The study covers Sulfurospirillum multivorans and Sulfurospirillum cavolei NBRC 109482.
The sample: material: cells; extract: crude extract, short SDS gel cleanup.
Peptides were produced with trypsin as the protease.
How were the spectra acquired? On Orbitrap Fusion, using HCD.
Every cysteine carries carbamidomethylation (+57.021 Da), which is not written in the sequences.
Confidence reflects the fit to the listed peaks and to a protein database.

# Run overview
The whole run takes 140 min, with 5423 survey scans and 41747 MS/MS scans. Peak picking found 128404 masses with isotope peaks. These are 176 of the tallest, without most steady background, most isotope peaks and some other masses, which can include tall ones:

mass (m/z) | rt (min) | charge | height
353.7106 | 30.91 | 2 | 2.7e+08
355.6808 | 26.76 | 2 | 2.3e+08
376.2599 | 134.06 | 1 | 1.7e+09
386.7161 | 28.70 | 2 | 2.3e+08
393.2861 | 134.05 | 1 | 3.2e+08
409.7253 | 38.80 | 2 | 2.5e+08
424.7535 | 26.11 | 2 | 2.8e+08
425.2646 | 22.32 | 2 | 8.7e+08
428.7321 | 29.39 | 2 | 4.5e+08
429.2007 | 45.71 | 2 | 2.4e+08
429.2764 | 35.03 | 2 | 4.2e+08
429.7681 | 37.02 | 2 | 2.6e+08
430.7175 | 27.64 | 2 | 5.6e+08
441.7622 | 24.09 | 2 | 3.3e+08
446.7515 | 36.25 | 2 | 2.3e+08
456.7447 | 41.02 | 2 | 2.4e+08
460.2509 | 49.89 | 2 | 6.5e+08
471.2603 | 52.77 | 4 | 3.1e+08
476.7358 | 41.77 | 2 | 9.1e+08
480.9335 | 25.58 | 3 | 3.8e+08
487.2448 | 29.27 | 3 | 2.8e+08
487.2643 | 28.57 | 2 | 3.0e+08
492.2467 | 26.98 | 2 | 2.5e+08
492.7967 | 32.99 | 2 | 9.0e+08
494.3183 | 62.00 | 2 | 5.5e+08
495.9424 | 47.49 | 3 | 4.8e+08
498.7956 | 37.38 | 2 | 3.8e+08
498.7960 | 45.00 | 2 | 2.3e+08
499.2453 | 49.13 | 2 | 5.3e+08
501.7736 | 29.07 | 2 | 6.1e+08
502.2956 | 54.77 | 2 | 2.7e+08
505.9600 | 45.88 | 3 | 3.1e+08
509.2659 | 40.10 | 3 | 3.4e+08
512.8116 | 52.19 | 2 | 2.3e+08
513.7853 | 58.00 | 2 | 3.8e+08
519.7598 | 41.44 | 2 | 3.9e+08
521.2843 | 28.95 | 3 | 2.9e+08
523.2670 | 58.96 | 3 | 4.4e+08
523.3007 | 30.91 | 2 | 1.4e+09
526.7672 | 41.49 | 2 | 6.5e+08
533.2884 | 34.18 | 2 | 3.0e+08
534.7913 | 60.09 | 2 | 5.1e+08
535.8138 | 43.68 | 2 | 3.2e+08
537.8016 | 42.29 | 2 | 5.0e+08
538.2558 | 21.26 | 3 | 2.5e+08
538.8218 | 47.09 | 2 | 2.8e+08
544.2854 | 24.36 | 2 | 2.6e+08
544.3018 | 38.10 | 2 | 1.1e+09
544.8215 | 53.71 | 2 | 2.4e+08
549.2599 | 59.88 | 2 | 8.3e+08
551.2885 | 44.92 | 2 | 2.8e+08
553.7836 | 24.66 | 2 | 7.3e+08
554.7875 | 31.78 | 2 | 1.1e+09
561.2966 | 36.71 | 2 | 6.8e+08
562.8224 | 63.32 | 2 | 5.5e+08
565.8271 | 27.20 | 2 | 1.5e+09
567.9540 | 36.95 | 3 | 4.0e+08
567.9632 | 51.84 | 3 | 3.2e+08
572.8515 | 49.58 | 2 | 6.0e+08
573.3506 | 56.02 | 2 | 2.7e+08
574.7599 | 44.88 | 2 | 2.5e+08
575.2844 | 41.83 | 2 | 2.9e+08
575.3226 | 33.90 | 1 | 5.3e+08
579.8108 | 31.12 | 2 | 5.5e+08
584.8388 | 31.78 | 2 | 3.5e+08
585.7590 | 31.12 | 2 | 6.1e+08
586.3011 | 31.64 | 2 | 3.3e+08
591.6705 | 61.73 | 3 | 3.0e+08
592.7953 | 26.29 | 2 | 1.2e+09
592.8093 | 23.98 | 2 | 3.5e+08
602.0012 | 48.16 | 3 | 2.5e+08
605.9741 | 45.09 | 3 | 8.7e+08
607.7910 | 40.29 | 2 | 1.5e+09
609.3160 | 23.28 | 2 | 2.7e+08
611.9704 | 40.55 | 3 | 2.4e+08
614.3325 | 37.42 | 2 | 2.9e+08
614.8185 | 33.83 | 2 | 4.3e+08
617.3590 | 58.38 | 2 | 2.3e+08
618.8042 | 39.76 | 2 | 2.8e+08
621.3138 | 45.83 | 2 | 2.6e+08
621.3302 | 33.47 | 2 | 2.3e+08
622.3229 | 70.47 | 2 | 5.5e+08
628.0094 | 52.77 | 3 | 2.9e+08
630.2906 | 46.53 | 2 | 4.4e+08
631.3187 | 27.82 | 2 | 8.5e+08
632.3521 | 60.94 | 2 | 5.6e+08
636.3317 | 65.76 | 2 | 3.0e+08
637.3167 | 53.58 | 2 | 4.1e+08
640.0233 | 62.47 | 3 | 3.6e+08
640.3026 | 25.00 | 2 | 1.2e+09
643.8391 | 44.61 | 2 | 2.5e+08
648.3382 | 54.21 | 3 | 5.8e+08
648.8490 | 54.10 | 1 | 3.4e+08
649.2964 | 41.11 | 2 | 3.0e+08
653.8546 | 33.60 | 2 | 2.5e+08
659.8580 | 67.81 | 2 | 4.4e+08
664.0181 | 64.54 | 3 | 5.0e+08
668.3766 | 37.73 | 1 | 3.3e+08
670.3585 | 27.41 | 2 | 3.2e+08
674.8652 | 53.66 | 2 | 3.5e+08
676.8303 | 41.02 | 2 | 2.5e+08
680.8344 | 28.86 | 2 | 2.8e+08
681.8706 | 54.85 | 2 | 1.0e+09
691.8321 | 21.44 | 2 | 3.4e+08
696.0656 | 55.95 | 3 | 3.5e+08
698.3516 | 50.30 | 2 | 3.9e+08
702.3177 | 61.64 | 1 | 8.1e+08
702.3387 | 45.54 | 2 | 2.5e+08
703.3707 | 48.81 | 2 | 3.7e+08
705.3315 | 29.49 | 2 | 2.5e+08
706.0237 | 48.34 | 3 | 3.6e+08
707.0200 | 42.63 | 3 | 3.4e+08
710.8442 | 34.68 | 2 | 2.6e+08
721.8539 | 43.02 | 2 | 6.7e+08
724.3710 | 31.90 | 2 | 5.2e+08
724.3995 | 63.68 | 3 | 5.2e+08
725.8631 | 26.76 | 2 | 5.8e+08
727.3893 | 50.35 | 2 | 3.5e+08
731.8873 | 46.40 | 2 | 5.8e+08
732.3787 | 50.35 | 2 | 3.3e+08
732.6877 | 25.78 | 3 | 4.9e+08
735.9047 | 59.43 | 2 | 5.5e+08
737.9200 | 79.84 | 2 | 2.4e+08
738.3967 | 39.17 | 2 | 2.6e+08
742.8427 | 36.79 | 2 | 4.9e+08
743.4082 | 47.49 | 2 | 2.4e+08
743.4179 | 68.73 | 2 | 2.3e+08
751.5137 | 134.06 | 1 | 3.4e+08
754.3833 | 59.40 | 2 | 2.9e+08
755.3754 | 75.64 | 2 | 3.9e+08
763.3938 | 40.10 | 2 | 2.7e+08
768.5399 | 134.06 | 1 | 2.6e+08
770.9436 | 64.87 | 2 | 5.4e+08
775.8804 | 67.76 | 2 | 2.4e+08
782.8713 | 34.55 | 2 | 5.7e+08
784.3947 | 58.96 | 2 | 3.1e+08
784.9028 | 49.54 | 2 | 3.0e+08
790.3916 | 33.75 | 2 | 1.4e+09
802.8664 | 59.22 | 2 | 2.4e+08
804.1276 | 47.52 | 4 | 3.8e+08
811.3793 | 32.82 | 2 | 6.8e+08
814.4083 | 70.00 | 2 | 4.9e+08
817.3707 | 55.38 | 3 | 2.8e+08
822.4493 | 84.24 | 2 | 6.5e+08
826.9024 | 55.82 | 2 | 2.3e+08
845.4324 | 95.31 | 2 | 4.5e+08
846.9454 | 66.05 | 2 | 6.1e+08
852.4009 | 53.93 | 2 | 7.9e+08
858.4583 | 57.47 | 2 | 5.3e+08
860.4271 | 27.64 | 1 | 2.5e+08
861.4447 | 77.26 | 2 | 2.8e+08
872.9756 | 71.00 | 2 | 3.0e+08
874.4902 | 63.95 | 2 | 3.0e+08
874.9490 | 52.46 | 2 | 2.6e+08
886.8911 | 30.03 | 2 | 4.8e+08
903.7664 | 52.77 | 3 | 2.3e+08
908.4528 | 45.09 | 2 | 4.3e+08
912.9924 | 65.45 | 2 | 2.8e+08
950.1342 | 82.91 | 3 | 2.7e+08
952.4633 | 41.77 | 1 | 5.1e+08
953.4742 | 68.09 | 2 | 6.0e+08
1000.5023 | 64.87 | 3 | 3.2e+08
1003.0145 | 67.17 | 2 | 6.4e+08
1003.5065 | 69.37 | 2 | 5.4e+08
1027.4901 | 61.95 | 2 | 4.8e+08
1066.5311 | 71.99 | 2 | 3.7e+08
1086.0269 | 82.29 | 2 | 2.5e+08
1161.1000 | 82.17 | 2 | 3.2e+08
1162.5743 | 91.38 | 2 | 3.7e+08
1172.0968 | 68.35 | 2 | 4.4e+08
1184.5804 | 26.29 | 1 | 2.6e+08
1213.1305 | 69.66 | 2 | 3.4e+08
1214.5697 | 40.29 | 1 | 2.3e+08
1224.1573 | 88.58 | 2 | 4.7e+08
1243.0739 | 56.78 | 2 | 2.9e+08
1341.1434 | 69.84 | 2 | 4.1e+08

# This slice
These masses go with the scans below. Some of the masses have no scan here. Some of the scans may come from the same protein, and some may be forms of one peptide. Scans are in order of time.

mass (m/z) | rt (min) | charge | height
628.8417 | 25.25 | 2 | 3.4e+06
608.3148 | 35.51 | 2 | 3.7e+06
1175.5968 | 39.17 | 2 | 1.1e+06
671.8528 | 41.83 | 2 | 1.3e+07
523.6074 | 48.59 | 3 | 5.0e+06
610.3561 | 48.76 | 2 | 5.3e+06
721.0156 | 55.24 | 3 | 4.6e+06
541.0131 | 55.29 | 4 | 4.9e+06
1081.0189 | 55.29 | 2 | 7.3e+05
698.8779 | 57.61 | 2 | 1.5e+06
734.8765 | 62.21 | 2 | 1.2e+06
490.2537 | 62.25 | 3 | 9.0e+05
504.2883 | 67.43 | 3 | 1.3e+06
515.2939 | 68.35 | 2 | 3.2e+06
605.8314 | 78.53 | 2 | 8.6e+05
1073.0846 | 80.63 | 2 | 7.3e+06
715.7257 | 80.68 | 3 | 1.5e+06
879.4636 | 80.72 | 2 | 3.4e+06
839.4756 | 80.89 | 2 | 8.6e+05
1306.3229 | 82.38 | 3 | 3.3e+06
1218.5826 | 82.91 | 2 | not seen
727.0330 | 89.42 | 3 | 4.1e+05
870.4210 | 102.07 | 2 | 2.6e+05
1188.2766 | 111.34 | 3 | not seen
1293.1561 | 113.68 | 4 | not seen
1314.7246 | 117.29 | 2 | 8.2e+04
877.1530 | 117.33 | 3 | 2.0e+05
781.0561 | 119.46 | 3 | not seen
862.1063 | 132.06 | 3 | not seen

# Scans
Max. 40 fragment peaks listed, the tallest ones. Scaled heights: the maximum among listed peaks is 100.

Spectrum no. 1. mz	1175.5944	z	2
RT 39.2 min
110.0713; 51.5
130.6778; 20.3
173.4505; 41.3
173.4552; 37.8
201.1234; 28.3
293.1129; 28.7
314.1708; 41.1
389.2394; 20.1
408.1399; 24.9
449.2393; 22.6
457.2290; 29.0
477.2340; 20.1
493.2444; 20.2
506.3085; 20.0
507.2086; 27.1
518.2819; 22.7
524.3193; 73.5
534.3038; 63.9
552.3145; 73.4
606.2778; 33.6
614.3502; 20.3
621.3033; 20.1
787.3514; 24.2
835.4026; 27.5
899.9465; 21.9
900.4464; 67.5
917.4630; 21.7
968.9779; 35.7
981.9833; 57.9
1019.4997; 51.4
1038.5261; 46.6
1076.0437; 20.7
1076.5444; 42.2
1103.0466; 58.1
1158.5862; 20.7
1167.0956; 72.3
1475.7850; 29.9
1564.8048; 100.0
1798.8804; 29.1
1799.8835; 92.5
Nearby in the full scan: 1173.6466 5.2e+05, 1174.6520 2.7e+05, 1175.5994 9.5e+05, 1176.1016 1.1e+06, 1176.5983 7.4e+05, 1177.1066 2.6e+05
Fragment assignments: [(524.3193, "a5"), (552.3145, "b5"), (534.3038, "b5-H2O"), (110.0713, "immonium H"), (1076.5444, "y9"), (1798.8804, "y16"), (201.1234, "b2"), (835.4026, "y7"), (518.2819, "y4"), (899.9465, "y16 2+"), (389.2394, "y3")]
Top hit: SIITHPASTTHQQLSTEELEK (90%)

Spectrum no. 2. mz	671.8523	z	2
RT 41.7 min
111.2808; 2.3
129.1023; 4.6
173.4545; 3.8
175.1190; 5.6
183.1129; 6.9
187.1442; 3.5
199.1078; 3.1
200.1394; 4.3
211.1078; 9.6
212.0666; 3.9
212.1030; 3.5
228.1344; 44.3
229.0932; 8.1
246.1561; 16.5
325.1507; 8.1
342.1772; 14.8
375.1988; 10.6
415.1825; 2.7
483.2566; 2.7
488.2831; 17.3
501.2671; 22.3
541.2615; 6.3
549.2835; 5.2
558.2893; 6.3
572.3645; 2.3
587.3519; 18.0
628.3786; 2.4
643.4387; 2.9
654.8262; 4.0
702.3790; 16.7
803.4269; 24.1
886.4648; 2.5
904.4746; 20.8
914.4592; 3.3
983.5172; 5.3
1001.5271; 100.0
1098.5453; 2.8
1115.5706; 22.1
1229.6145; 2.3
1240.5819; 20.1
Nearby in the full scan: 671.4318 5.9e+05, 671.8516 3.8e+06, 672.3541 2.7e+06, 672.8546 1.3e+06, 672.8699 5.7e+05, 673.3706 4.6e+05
Fragment assignments: [(1001.5271, "y9"), (228.1344, "b2"), (803.4269, "y7"), (501.2671, "y9 2+"), (1115.5706, "y10"), (904.4746, "y8"), (587.3519, "y5"), (488.2831, "y4"), (702.3790, "y6"), (246.1561, "y2"), (342.1772, "b3"), (375.1988, "y3"), (211.1078, "b2-NH3"), (229.0932, "internal NN"), (325.1507, "b3-NH3"), (558.2893, "y10 2+"), (175.1190, "y1"), (983.5172, "y9-H2O"), (549.2835, "y10-H2O 2+"), (200.1394, "a2"), (212.1030, "internal NP"), (199.1078, "internal PT"), (1098.5453, "y10-NH3"), (415.1825, "internal PTTD"), (886.4648, "y8-H2O"), (1229.6145, "y11")]
Top hit: LNNPTTDVLEAR (99%)

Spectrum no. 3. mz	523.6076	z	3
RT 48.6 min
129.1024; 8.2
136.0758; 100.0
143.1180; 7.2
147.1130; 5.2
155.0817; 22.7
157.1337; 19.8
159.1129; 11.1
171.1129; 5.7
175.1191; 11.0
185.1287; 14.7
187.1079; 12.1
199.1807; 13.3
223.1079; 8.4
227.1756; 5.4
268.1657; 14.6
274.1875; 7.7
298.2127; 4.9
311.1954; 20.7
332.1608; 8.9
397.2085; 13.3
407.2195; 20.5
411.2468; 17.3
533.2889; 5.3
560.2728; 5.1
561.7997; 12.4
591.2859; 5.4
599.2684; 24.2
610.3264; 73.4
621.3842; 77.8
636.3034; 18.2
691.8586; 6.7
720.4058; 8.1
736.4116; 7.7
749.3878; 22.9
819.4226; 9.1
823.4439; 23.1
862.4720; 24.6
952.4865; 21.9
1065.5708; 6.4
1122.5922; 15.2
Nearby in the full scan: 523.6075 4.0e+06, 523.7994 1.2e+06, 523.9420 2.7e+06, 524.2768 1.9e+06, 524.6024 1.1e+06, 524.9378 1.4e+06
Fragment assignments: [(136.0758, "immonium Y"), (621.3842, "y5"), (610.3264, "y11 2+"), (599.2684, "internal PGLESD"), (823.4439, "y7"), (155.0817, "internal PG"), (952.4865, "y8"), (311.1954, "y5 2+"), (407.2195, "y11 3+"), (411.2468, "y3"), (1122.5922, "y10"), (268.1657, "internal PGL"), (397.2085, "internal PGLE"), (561.7997, "y10 2+"), (187.1079, "b2"), (159.1129, "a2"), (175.1191, "y1"), (332.1608, "b3-H2O"), (274.1875, "y2"), (736.4116, "y6"), (143.1180, "internal GL-CO"), (691.8586, "y12 2+"), (1065.5708, "y9"), (171.1129, "internal GL"), (533.2889, "y9 2+")]
Top hit: VSYPGLESDPLHVR (99%)

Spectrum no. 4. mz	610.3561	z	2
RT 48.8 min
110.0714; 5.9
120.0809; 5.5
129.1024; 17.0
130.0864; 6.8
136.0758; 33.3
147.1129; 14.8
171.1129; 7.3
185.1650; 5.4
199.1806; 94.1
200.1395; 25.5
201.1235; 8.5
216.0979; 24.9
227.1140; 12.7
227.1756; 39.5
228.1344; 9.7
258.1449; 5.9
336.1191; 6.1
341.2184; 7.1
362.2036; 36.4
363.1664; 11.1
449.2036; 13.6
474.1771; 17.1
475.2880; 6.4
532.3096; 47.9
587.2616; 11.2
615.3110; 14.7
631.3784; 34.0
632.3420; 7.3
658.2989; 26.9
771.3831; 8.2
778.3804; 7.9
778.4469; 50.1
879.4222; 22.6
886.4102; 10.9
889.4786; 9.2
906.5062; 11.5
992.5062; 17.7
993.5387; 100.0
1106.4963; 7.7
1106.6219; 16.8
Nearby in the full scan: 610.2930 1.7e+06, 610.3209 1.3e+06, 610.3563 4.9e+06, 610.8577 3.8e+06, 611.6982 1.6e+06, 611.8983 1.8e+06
Fragment assignments: [(993.5387, "y9"), (199.1806, "a2"), (778.4469, "y7"), (532.3096, "y5"), (227.1756, "b2"), (362.2036, "y3"), (631.3784, "y6"), (216.0979, "internal SQ"), (129.1024, "y1-H2O"), (1106.6219, "y10"), (147.1129, "y1"), (906.5062, "y8"), (363.1664, "internal SQF"), (889.4786, "y8-NH3"), (201.1235, "internal LS"), (171.1129, "internal GI"), (130.0864, "y1-NH3"), (475.2880, "y4"), (258.1449, "y2-NH3"), (120.0809, "immonium F")]
Top hit: ILSQFVGISQK (99%)
Looks chimeric with: NLLTYPDVER (2+, m/z 610.32): b2 228.1344, b3 341.2184, y5 615.3110, y7 879.4222, y8 992.5062

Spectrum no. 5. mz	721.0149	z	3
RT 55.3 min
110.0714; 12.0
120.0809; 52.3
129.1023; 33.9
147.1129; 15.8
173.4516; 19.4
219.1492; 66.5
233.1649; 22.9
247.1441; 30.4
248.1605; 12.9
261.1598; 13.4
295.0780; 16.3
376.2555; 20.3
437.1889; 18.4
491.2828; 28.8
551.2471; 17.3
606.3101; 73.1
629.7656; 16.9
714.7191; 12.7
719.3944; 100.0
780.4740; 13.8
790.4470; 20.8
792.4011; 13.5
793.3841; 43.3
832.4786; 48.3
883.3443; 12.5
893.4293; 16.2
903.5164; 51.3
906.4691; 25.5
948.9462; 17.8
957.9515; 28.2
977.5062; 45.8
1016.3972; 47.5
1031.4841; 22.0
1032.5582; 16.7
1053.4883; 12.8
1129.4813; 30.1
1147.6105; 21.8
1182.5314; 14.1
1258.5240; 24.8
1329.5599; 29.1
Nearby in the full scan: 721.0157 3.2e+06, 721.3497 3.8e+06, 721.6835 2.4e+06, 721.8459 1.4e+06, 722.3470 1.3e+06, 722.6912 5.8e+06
Fragment assignments: [(719.3944, "y6"), (606.3101, "y5"), (219.1492, "a2"), (120.0809, "immonium F"), (903.5164, "y8"), (832.4786, "y7"), (1016.3972, "b9"), (129.1023, "y1-H2O"), (247.1441, "b2"), (1129.4813, "b10"), (1329.5599, "b12"), (491.2828, "y4"), (957.9515, "y17 2+"), (1258.5240, "b11"), (1031.4841, "y18 2+"), (376.2555, "y3"), (629.7656, "b11 2+"), (1032.5582, "y9"), (893.4293, "y16 2+"), (147.1129, "y1"), (792.4011, "y14 2+"), (248.1605, "y2"), (110.0714, "immonium H")]
Top hit: VFESDHADDLEALIDDKTK (99%)

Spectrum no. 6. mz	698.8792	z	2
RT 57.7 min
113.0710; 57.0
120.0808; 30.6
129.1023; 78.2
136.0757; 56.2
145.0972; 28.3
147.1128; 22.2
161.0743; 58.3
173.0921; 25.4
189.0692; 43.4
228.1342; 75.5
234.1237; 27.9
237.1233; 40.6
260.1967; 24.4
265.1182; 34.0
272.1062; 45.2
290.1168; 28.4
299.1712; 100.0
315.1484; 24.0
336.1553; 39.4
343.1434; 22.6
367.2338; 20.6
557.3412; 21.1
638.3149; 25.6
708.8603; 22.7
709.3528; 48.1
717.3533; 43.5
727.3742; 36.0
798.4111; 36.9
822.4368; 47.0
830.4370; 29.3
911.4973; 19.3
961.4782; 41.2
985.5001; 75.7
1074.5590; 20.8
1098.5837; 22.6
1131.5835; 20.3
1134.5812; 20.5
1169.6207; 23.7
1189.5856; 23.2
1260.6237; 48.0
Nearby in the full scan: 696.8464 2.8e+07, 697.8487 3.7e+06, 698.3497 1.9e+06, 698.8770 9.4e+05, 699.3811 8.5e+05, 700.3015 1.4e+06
Fragment assignments: [(299.1712, "b3"), (129.1023, "y1-H2O"), (985.5001, "y8"), (228.1342, "b2"), (136.0757, "immonium Y"), (709.3528, "y6"), (822.4368, "y7"), (638.3149, "y5"), (1169.6207, "y10"), (1098.5837, "y9"), (147.1128, "y1")]
Top hit: INALYLAYQEAK (99%)
Looks chimeric with: GMTASTEGVADYLAHNSEKL (3+, m/z 698.67): b2 189.0692, y2 260.1967, b3 290.1168, y6 727.3742, y7 798.4111, y8 911.4973, y9 1074.5590, y10 1189.5856, y11 1260.6237

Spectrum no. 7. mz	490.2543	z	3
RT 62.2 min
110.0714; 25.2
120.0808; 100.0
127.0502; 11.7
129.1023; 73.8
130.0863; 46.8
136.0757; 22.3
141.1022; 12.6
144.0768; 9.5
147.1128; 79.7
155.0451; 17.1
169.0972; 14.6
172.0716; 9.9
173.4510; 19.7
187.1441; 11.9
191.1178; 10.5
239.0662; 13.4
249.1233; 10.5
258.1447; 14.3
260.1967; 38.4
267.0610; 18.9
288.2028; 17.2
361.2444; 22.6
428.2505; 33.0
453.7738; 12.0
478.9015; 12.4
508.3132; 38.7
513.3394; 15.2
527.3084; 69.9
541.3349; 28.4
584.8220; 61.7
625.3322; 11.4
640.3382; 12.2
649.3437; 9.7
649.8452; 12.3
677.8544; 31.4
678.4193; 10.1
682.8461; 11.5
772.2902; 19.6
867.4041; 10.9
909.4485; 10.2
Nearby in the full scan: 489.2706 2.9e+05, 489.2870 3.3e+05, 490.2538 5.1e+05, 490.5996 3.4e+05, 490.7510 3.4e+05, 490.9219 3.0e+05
Fragment assignments: [(120.0808, "immonium F"), (147.1128, "y1"), (129.1023, "y1-H2O"), (527.3084, "y8 2+"), (584.8220, "y9 2+"), (130.0863, "y1-NH3"), (508.3132, "y4"), (260.1967, "y2"), (677.8544, "y11 2+"), (361.2444, "y3"), (155.0451, "b2-NH3"), (649.8452, "y10 2+ 13C"), (640.3382, "y10-H2O 2+"), (453.7738, "y7 2+"), (249.1233, "internal FT"), (172.0716, "b2"), (649.3437, "y10 2+"), (144.0768, "a2")]
Top hit: NGEDFRELFTLK (99%)

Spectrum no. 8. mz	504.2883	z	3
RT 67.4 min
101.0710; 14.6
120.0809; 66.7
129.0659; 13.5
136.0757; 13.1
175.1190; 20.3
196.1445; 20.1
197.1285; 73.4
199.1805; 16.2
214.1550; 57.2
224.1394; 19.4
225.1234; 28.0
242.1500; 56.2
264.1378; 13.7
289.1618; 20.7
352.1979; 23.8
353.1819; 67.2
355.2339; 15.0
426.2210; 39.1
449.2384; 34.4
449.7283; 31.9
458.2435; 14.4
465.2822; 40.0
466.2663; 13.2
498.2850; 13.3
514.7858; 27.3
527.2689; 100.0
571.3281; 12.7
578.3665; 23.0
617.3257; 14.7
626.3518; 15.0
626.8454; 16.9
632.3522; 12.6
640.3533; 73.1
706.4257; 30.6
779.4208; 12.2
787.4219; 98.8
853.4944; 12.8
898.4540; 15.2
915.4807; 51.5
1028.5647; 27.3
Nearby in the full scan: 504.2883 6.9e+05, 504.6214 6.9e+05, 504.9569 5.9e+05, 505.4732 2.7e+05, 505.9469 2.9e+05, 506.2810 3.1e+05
Fragment assignments: [(527.2689, "y4"), (787.4219, "y6"), (640.3533, "y5"), (353.1819, "b3-NH3"), (120.0809, "immonium F"), (214.1550, "a2"), (242.1500, "b2"), (915.4807, "y7"), (465.2822, "b4-H2O"), (426.2210, "y3"), (449.2384, "y7-H2O 2+"), (449.7283, "y7-NH3 2+"), (706.4257, "b6-H2O"), (225.1234, "b2-NH3"), (514.7858, "y8 2+"), (1028.5647, "y8"), (352.1979, "b3-H2O"), (578.3665, "b5-H2O"), (289.1618, "y2"), (175.1190, "y1"), (224.1394, "b2-H2O"), (626.8454, "y10-NH3 2+"), (898.4540, "y7-NH3"), (355.2339, "internal LQI"), (626.3518, "y10-H2O 2+"), (101.0710, "a1"), (458.2435, "y7 2+"), (264.1378, "y4 2+"), (498.2850, "precursor-H2O 3+"), (466.2663, "b4-NH3"), (853.4944, "b7-H2O"), (571.3281, "y9 2+")]
Top hit: QLQIIQFLTHNR (99%)

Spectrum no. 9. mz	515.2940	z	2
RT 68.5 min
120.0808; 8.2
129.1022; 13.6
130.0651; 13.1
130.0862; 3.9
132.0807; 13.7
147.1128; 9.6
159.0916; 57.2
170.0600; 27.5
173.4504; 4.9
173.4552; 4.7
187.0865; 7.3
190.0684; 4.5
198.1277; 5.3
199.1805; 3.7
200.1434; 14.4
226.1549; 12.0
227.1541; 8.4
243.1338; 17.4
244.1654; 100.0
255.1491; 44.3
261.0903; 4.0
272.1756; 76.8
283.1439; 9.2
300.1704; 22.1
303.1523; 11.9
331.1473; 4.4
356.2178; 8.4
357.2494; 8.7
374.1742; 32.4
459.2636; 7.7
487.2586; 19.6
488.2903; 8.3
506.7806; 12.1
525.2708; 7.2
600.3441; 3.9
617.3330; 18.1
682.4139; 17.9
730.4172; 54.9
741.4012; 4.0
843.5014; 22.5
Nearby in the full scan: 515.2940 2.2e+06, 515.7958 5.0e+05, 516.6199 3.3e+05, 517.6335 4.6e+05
Fragment assignments: [(244.1654, "y2"), (272.1756, "a2"), (159.0916, "immonium W"), (730.4172, "y6"), (374.1742, "internal IEM"), (843.5014, "y7"), (300.1704, "b2"), (487.2586, "internal LIEM"), (617.3330, "y5"), (243.1338, "internal IE"), (129.1022, "y1-H2O"), (506.7806, "precursor-NH3 2+"), (226.1549, "y2-H2O"), (147.1128, "y1"), (357.2494, "y3"), (356.2178, "internal LIE"), (488.2903, "y4"), (261.0903, "internal EM"), (130.0862, "y1-NH3")]
Top hit: WLIEMIPK (99%)

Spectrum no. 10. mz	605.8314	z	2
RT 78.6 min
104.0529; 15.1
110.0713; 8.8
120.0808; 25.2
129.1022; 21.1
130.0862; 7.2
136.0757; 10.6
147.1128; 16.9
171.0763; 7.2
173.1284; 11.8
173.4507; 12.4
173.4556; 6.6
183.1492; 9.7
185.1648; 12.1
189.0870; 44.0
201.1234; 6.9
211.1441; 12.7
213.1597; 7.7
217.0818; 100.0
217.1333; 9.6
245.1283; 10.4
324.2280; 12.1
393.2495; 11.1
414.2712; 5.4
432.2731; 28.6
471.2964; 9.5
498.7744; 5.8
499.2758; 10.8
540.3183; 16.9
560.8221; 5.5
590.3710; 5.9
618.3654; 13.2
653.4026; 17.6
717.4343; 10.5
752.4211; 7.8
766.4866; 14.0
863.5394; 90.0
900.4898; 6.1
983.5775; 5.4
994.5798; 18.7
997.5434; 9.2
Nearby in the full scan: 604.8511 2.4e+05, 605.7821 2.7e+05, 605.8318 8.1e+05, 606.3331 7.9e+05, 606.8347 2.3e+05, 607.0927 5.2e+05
Fragment assignments: [(217.0818, "b2"), (863.5394, "y7"), (189.0870, "a2"), (432.2731, "y7 2+"), (120.0808, "immonium F"), (129.1022, "y1-H2O"), (994.5798, "y8"), (653.4026, "y5"), (147.1128, "y1"), (540.3183, "y4"), (104.0529, "immonium M"), (766.4866, "y6"), (618.3654, "internal PLLFF"), (211.1441, "internal PL"), (324.2280, "internal PLL"), (393.2495, "y3"), (717.4343, "internal PLLFFV"), (183.1492, "internal PL-CO"), (471.2964, "internal PLLF"), (130.0862, "y1-NH3")]
Top hit: SEMPLLFFVK (99%)

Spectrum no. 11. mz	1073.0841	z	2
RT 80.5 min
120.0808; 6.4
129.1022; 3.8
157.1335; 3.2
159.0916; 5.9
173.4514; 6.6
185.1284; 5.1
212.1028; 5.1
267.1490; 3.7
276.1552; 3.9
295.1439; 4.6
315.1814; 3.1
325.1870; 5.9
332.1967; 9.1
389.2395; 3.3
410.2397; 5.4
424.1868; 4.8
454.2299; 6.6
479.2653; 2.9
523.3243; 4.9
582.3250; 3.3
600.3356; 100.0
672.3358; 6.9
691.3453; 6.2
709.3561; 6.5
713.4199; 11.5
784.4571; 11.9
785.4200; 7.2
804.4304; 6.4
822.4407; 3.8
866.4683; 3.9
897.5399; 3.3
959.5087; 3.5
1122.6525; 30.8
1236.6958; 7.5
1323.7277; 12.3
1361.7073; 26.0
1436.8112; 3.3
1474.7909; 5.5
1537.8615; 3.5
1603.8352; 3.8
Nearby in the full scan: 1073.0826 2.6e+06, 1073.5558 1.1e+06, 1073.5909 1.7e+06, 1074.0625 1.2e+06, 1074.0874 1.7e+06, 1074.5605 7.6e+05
Fragment assignments: [(600.3356, "y5"), (1122.6525, "y10"), (1361.7073, "b12"), (1323.7277, "y12"), (784.4571, "y7"), (713.4199, "y6"), (332.1967, "b3"), (1236.6958, "y11"), (454.2299, "internal PNIE"), (709.3561, "b6"), (120.0808, "immonium F"), (804.4304, "b7-H2O"), (691.3453, "b6-H2O"), (325.1870, "internal IPN"), (410.2397, "internal PQIA"), (212.1028, "internal NP"), (185.1284, "b2"), (523.3243, "internal PQIAI"), (424.1868, "internal FFE"), (295.1439, "internal FF"), (276.1552, "y2"), (822.4407, "b7"), (129.1022, "y1-H2O"), (267.1490, "internal FF-CO"), (1537.8615, "y14"), (582.3250, "y5-H2O"), (389.2395, "y3"), (897.5399, "y8"), (1436.8112, "y13"), (157.1335, "a2"), (479.2653, "b4")]
Top hit: AIFFETLSNPQIAIPNIEK (99%)

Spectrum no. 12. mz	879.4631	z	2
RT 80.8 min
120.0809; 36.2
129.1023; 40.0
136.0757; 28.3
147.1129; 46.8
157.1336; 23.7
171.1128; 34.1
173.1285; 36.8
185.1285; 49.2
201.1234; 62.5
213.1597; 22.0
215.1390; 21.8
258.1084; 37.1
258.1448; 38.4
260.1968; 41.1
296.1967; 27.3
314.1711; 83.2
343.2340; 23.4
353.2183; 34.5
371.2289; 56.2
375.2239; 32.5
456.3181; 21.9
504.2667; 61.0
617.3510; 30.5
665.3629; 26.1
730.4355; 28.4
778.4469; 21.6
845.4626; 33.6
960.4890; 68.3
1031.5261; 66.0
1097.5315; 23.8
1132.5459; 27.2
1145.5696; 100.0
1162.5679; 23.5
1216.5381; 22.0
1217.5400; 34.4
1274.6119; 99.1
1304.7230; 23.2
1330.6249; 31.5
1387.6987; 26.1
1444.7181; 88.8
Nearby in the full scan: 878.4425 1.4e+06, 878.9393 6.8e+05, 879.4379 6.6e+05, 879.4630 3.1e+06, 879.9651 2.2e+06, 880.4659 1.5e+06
Fragment assignments: [(1145.5696, "y10"), (1274.6119, "y11"), (1444.7181, "y13"), (960.4890, "y8"), (1031.5261, "y9"), (201.1234, "b2"), (504.2667, "y4"), (371.2289, "b4"), (147.1129, "y1"), (260.1968, "y2"), (129.1023, "y1-H2O"), (258.1448, "internal SIG"), (173.1285, "a2"), (353.2183, "b4-H2O"), (171.1128, "internal IG"), (845.4626, "y7"), (375.2239, "y3"), (617.3510, "y5"), (730.4355, "y6"), (296.1967, "b3-H2O"), (1387.6987, "y12"), (343.2340, "a4")]
Top hit: LSIGLENADDLIEDLK (99%)

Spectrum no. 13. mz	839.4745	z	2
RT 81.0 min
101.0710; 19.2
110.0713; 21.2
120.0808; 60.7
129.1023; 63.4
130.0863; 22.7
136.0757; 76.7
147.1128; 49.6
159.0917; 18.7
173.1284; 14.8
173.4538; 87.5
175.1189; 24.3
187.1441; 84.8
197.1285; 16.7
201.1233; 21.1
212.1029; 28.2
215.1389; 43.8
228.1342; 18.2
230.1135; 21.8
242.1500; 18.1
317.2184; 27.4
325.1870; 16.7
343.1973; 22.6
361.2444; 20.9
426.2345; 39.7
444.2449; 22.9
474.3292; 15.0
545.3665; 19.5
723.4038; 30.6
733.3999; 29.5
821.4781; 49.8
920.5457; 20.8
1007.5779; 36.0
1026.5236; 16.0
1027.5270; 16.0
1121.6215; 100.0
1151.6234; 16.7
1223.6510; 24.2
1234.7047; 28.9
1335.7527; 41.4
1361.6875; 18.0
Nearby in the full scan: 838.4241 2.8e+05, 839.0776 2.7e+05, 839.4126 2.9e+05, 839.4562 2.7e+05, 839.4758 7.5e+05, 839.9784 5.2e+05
Fragment assignments: [(1121.6215, "y10"), (187.1441, "a2"), (129.1023, "y1-H2O"), (120.0808, "immonium F"), (821.4781, "y7"), (147.1128, "y1"), (215.1389, "b2"), (1335.7527, "y12"), (426.2345, "b4-H2O"), (1007.5779, "y9"), (723.4038, "y13-H2O 2+"), (1234.7047, "y11"), (212.1029, "internal QT-H2O"), (444.2449, "b4"), (130.0863, "y1-NH3"), (343.1973, "b3"), (230.1135, "internal QT"), (361.2444, "y3"), (920.5457, "y8"), (545.3665, "y5"), (101.0710, "immonium Q"), (228.1342, "internal IN"), (242.1500, "internal LQ"), (197.1285, "b2-H2O"), (325.1870, "b3-H2O"), (474.3292, "y4")]
Top hit: TLQTINSVFEALTIK (99%)

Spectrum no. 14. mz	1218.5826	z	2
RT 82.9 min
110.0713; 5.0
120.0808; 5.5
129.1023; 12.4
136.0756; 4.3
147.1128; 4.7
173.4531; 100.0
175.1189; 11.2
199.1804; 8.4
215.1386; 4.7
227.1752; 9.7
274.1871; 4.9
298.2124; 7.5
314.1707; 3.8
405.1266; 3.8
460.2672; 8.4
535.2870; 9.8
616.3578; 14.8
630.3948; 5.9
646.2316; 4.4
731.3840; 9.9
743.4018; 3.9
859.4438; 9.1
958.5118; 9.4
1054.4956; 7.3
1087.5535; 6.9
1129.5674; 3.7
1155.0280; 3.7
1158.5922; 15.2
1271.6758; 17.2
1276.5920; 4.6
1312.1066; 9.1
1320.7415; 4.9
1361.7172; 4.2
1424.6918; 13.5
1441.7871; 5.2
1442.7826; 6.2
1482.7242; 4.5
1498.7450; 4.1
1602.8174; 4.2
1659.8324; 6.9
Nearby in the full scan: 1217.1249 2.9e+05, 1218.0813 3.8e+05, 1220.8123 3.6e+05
Fragment assignments: no ion series assigned
Top hit: no peptide assigned

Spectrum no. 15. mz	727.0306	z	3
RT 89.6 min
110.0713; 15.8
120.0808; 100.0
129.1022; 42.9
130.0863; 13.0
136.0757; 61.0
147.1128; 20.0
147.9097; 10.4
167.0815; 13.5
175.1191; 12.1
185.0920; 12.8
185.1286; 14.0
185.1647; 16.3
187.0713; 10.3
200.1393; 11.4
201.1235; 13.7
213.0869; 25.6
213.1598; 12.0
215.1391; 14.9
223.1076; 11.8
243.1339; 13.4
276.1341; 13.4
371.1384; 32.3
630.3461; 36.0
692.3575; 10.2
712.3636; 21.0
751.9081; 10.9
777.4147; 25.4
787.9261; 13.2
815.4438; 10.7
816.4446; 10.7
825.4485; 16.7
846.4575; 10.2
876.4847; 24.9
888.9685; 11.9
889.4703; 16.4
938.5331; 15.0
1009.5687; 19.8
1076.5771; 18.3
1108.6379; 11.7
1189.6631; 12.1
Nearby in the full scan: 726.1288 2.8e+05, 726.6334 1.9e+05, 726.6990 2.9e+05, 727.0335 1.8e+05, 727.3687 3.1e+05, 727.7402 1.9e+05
Fragment assignments: [(120.0808, "immonium F"), (136.0757, "immonium Y"), (129.1022, "y1-H2O"), (371.1384, "b3-H2O"), (712.3636, "y6"), (147.1128, "y1"), (1009.5687, "y9"), (825.4485, "y7"), (110.0713, "immonium H"), (938.5331, "y8"), (215.1391, "internal LE-CO"), (185.1286, "internal AL"), (201.1235, "y2-NH3"), (243.1339, "internal LE"), (276.1341, "internal QF"), (130.0863, "y1-NH3"), (1108.6379, "y10"), (200.1393, "y2-H2O"), (692.3575, "y12-NH3 2+")]
Top hit: EMQFLEYEVALLLEDHAK as its M+1 isotope (90%)

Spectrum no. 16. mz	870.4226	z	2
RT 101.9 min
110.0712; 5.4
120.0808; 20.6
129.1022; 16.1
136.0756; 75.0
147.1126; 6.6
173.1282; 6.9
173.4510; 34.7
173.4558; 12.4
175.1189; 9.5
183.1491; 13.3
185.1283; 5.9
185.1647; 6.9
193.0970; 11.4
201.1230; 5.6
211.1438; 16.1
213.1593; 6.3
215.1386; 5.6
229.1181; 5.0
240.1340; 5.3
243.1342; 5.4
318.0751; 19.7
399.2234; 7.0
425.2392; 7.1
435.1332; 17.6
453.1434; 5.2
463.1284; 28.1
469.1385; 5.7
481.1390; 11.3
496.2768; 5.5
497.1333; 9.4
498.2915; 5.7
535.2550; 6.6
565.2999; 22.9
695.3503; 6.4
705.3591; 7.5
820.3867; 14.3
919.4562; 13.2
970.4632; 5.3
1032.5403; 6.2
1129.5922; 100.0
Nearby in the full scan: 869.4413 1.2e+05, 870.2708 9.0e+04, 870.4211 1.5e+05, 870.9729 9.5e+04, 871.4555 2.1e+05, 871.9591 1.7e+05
Fragment assignments: [(136.0756, "immonium Y"), (129.1022, "y1-H2O"), (147.1126, "y1"), (970.4632, "b8")]
Top hit: EQNRLEEAM(ox)ALYEK (45%)

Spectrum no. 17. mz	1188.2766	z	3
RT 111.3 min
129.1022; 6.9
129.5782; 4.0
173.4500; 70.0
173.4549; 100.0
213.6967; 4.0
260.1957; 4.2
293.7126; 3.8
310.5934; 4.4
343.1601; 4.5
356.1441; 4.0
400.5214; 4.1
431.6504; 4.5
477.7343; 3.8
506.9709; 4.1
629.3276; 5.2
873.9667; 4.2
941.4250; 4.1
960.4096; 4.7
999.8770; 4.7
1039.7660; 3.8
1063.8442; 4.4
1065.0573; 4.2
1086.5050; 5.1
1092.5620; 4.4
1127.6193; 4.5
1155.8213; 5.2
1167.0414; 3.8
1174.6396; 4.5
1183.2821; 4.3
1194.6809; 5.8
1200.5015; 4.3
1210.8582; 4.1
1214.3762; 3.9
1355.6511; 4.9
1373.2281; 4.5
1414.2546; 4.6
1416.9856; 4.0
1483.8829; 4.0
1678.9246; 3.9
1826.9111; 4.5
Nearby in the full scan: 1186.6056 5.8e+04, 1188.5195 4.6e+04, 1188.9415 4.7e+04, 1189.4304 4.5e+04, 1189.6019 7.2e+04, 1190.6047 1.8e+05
Fragment assignments: no ion series assigned
Top hit: unidentified

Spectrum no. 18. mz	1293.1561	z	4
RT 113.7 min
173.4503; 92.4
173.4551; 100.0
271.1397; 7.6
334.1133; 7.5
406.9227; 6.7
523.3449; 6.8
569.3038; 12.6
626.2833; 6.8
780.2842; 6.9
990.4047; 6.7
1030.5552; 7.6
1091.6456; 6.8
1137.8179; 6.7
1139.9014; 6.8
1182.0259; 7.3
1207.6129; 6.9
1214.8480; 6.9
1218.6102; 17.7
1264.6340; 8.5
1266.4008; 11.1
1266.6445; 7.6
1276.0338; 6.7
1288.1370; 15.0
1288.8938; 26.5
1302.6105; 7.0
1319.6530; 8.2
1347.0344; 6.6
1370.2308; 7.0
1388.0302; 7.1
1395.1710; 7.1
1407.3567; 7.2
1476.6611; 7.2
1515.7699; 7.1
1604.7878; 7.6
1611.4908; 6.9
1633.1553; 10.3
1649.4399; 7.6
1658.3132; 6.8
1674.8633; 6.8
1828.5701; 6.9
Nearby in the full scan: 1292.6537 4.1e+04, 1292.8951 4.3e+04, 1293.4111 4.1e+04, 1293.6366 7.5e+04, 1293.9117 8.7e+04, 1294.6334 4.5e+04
Fragment assignments: no ion series assigned
Top hit: unidentified

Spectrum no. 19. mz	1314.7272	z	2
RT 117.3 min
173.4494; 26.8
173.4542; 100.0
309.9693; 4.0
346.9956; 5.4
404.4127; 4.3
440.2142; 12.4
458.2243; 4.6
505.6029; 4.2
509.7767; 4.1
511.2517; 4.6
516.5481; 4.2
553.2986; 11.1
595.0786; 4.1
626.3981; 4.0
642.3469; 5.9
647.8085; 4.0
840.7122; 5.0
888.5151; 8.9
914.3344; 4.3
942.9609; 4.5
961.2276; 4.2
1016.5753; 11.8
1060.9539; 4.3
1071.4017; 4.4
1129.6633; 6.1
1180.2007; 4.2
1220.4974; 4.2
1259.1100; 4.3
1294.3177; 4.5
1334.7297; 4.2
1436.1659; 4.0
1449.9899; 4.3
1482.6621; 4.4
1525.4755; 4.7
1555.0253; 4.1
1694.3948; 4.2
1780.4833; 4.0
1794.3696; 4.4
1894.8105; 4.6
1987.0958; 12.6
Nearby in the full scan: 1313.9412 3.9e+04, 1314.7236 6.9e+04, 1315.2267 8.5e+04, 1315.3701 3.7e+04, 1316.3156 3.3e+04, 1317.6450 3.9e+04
Fragment assignments: [(1987.0958, "y17"), (440.2142, "b5-H2O"), (1016.5753, "y9"), (553.2986, "b6-H2O"), (888.5151, "y8"), (1129.6633, "y10"), (642.3469, "b7"), (458.2243, "b5")]
Top hit: DIGATIAPFNSWLLIQGLETLSLR (60%)

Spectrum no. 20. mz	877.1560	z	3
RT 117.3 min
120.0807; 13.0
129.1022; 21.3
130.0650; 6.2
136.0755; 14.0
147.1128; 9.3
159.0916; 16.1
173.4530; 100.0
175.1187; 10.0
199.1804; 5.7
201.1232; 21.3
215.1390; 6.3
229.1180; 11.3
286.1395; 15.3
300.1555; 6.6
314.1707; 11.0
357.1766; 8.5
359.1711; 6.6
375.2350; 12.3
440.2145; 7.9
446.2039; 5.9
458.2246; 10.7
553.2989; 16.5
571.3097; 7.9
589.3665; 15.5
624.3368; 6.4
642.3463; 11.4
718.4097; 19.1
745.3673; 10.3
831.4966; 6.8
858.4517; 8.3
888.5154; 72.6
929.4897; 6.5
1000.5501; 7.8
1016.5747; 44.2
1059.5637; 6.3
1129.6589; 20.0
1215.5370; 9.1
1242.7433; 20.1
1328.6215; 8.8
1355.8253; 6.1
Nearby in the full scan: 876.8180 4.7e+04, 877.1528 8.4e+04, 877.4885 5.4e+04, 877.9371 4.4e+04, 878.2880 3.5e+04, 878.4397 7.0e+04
Fragment assignments: [(888.5154, "y8"), (1016.5747, "y9"), (201.1232, "a2"), (1242.7433, "y11"), (1129.6589, "y10"), (718.4097, "y6"), (553.2989, "b6-H2O"), (159.0916, "immonium W"), (589.3665, "y5"), (286.1395, "b3"), (120.0807, "immonium F"), (375.2350, "y3"), (642.3463, "b7"), (229.1180, "b2"), (458.2246, "b5"), (745.3673, "internal PFNSWL"), (175.1187, "y1"), (357.1766, "b4"), (440.2145, "b5-H2O"), (571.3097, "b6"), (831.4966, "y7"), (300.1555, "internal GLE"), (359.1711, "internal PFN"), (624.3368, "b7-H2O"), (215.1390, "internal TI"), (1355.8253, "y12"), (446.2039, "internal PFNS")]
Top hit: DIGATIAPFNSWLLIQGLETLSLR as its M+1 isotope (98%)

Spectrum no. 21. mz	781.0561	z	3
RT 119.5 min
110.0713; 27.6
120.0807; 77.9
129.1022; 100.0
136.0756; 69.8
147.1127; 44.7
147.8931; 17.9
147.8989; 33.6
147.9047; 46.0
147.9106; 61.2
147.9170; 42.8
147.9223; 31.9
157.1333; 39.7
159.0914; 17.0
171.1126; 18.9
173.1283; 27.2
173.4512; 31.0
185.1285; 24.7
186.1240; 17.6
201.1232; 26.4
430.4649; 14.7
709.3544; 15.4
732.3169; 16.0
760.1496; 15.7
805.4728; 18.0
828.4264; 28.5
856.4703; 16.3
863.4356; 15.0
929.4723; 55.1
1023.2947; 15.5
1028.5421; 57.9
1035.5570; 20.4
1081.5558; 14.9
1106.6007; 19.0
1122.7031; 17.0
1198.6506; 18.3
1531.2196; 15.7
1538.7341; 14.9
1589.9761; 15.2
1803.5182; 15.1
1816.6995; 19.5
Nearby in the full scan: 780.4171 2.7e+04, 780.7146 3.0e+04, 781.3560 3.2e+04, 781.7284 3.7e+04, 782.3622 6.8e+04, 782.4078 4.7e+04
Fragment assignments: no ion series assigned
Top hit: no reliable match

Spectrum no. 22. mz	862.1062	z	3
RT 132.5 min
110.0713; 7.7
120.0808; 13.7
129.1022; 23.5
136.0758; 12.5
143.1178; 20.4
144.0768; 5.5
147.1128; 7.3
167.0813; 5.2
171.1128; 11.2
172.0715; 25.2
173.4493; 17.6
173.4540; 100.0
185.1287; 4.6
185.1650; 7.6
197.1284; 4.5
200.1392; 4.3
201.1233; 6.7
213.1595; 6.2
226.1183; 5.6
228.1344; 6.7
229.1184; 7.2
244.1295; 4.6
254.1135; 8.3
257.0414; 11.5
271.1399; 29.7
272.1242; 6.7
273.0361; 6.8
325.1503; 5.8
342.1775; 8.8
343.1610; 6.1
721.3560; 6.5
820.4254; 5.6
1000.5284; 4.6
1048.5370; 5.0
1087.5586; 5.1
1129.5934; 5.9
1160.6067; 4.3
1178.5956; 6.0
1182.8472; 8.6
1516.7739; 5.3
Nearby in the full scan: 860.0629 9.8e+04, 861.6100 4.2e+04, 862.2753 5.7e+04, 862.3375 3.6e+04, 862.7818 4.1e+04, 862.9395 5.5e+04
Fragment assignments: no ion series assigned
Top hit: no confident match

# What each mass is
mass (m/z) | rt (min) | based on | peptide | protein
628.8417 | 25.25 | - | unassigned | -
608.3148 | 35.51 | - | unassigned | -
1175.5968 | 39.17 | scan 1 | SIITHPASTTHQQLSTEELEK | O-succinylhomoserine sulfhydrylase (A0AA86DZT0)
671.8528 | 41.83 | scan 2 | LNNPTTDVLEAR | O-succinylhomoserine sulfhydrylase (A0AA86DZT0)
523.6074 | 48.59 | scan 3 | VSYPGLESDPLHVR | O-succinylhomoserine sulfhydrylase (A0AA86DZT0)
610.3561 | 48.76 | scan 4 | ILSQFVGISQK | NADPH-dependent FMN reductase (A0AA86AQW6)
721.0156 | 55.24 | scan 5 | VFESDHADDLEALIDDKTK | O-succinylhomoserine sulfhydrylase (A0AA86DZT0)
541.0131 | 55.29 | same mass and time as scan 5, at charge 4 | VFESDHADDLEALIDDKTK | O-succinylhomoserine sulfhydrylase (A0AA86DZT0)
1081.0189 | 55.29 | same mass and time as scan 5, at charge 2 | VFESDHADDLEALIDDKTK | O-succinylhomoserine sulfhydrylase (A0AA86DZT0)
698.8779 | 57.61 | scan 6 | INALYLAYQEAK | DUF403 domain-containing protein (A0AA86AKC4)
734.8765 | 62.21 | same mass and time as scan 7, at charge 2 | NGEDFRELFTLK | NADPH-dependent FMN reductase (A0AA86AQW6)
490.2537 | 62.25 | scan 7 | NGEDFRELFTLK | NADPH-dependent FMN reductase (A0AA86AQW6)
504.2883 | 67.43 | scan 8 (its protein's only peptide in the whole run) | QLQIIQFLTHNR | Response regulator (A0AA86DYK0) (rests on one peptide)
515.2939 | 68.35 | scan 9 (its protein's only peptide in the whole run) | WLIEMIPK | Response regulator CcdB (A0AA86ANJ3) (rests on one peptide)
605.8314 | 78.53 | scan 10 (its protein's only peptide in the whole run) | SEMPLLFFVK | Uncharacterized protein (A0AA86E1D7) (rests on one peptide)
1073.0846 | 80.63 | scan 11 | AIFFETLSNPQIAIPNIEK | O-succinylhomoserine sulfhydrylase (A0AA86DZT0)
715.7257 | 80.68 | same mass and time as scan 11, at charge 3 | AIFFETLSNPQIAIPNIEK | O-succinylhomoserine sulfhydrylase (A0AA86DZT0)
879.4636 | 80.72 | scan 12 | LSIGLENADDLIEDLK | O-succinylhomoserine sulfhydrylase (A0AA86DZT0)
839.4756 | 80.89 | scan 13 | TLQTINSVFEALTIK | DUF403 domain-containing protein (A0AA86AKC4)
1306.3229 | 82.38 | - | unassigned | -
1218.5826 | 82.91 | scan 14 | unassigned | -
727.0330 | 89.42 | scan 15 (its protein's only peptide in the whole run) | EMQFLEYEVALLLEDHAK as its M+1 isotope | Uncharacterized protein (A0AA86E1D7) (rests on one peptide)
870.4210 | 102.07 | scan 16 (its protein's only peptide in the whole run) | EQNRLEEAM(ox)ALYEK (only a guess) | TPR repeat-containing protein (A0AA86AK65), if the peptide is right (rests on one peptide)
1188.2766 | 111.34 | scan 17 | unassigned | -
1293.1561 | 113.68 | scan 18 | unassigned | -
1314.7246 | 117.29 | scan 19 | DIGATIAPFNSWLLIQGLETLSLR (uncertain) | O-succinylhomoserine sulfhydrylase (A0AA86DZT0), if the peptide is right
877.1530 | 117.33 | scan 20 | DIGATIAPFNSWLLIQGLETLSLR as its M+1 isotope | O-succinylhomoserine sulfhydrylase (A0AA86DZT0)
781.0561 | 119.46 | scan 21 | unassigned | -
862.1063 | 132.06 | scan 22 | unassigned | -

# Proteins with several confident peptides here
- Scans 1, 2, 3, 5, 11, 12 and 20: 7 peptides of O-succinylhomoserine sulfhydrylase (SMUL_1910, A0AA86DZT0). These scans cover residues 54-65, 126-163, 266-289, 313-326, 371-391 and 401-416 of its 420 residues. Scan 19 may belong here too.
- Scans 4 and 7: 2 peptides of NADPH-dependent FMN reductase (SMUL_3070, A0AA86AQW6). These scans cover residues 95-106 and 157-167 of its 167 residues.
- Scans 6 and 13: 2 peptides of DUF403 domain-containing protein (SMUL_1010, A0AA86AKC4). These scans cover residues 102-113 and 203-217 of its 220 residues.
- Scans 10 and 15: 2 peptides of Uncharacterized protein (SMUL_0355, A0AA86E1D7). These scans cover residues 136-153 and 231-240 of its 259 residues.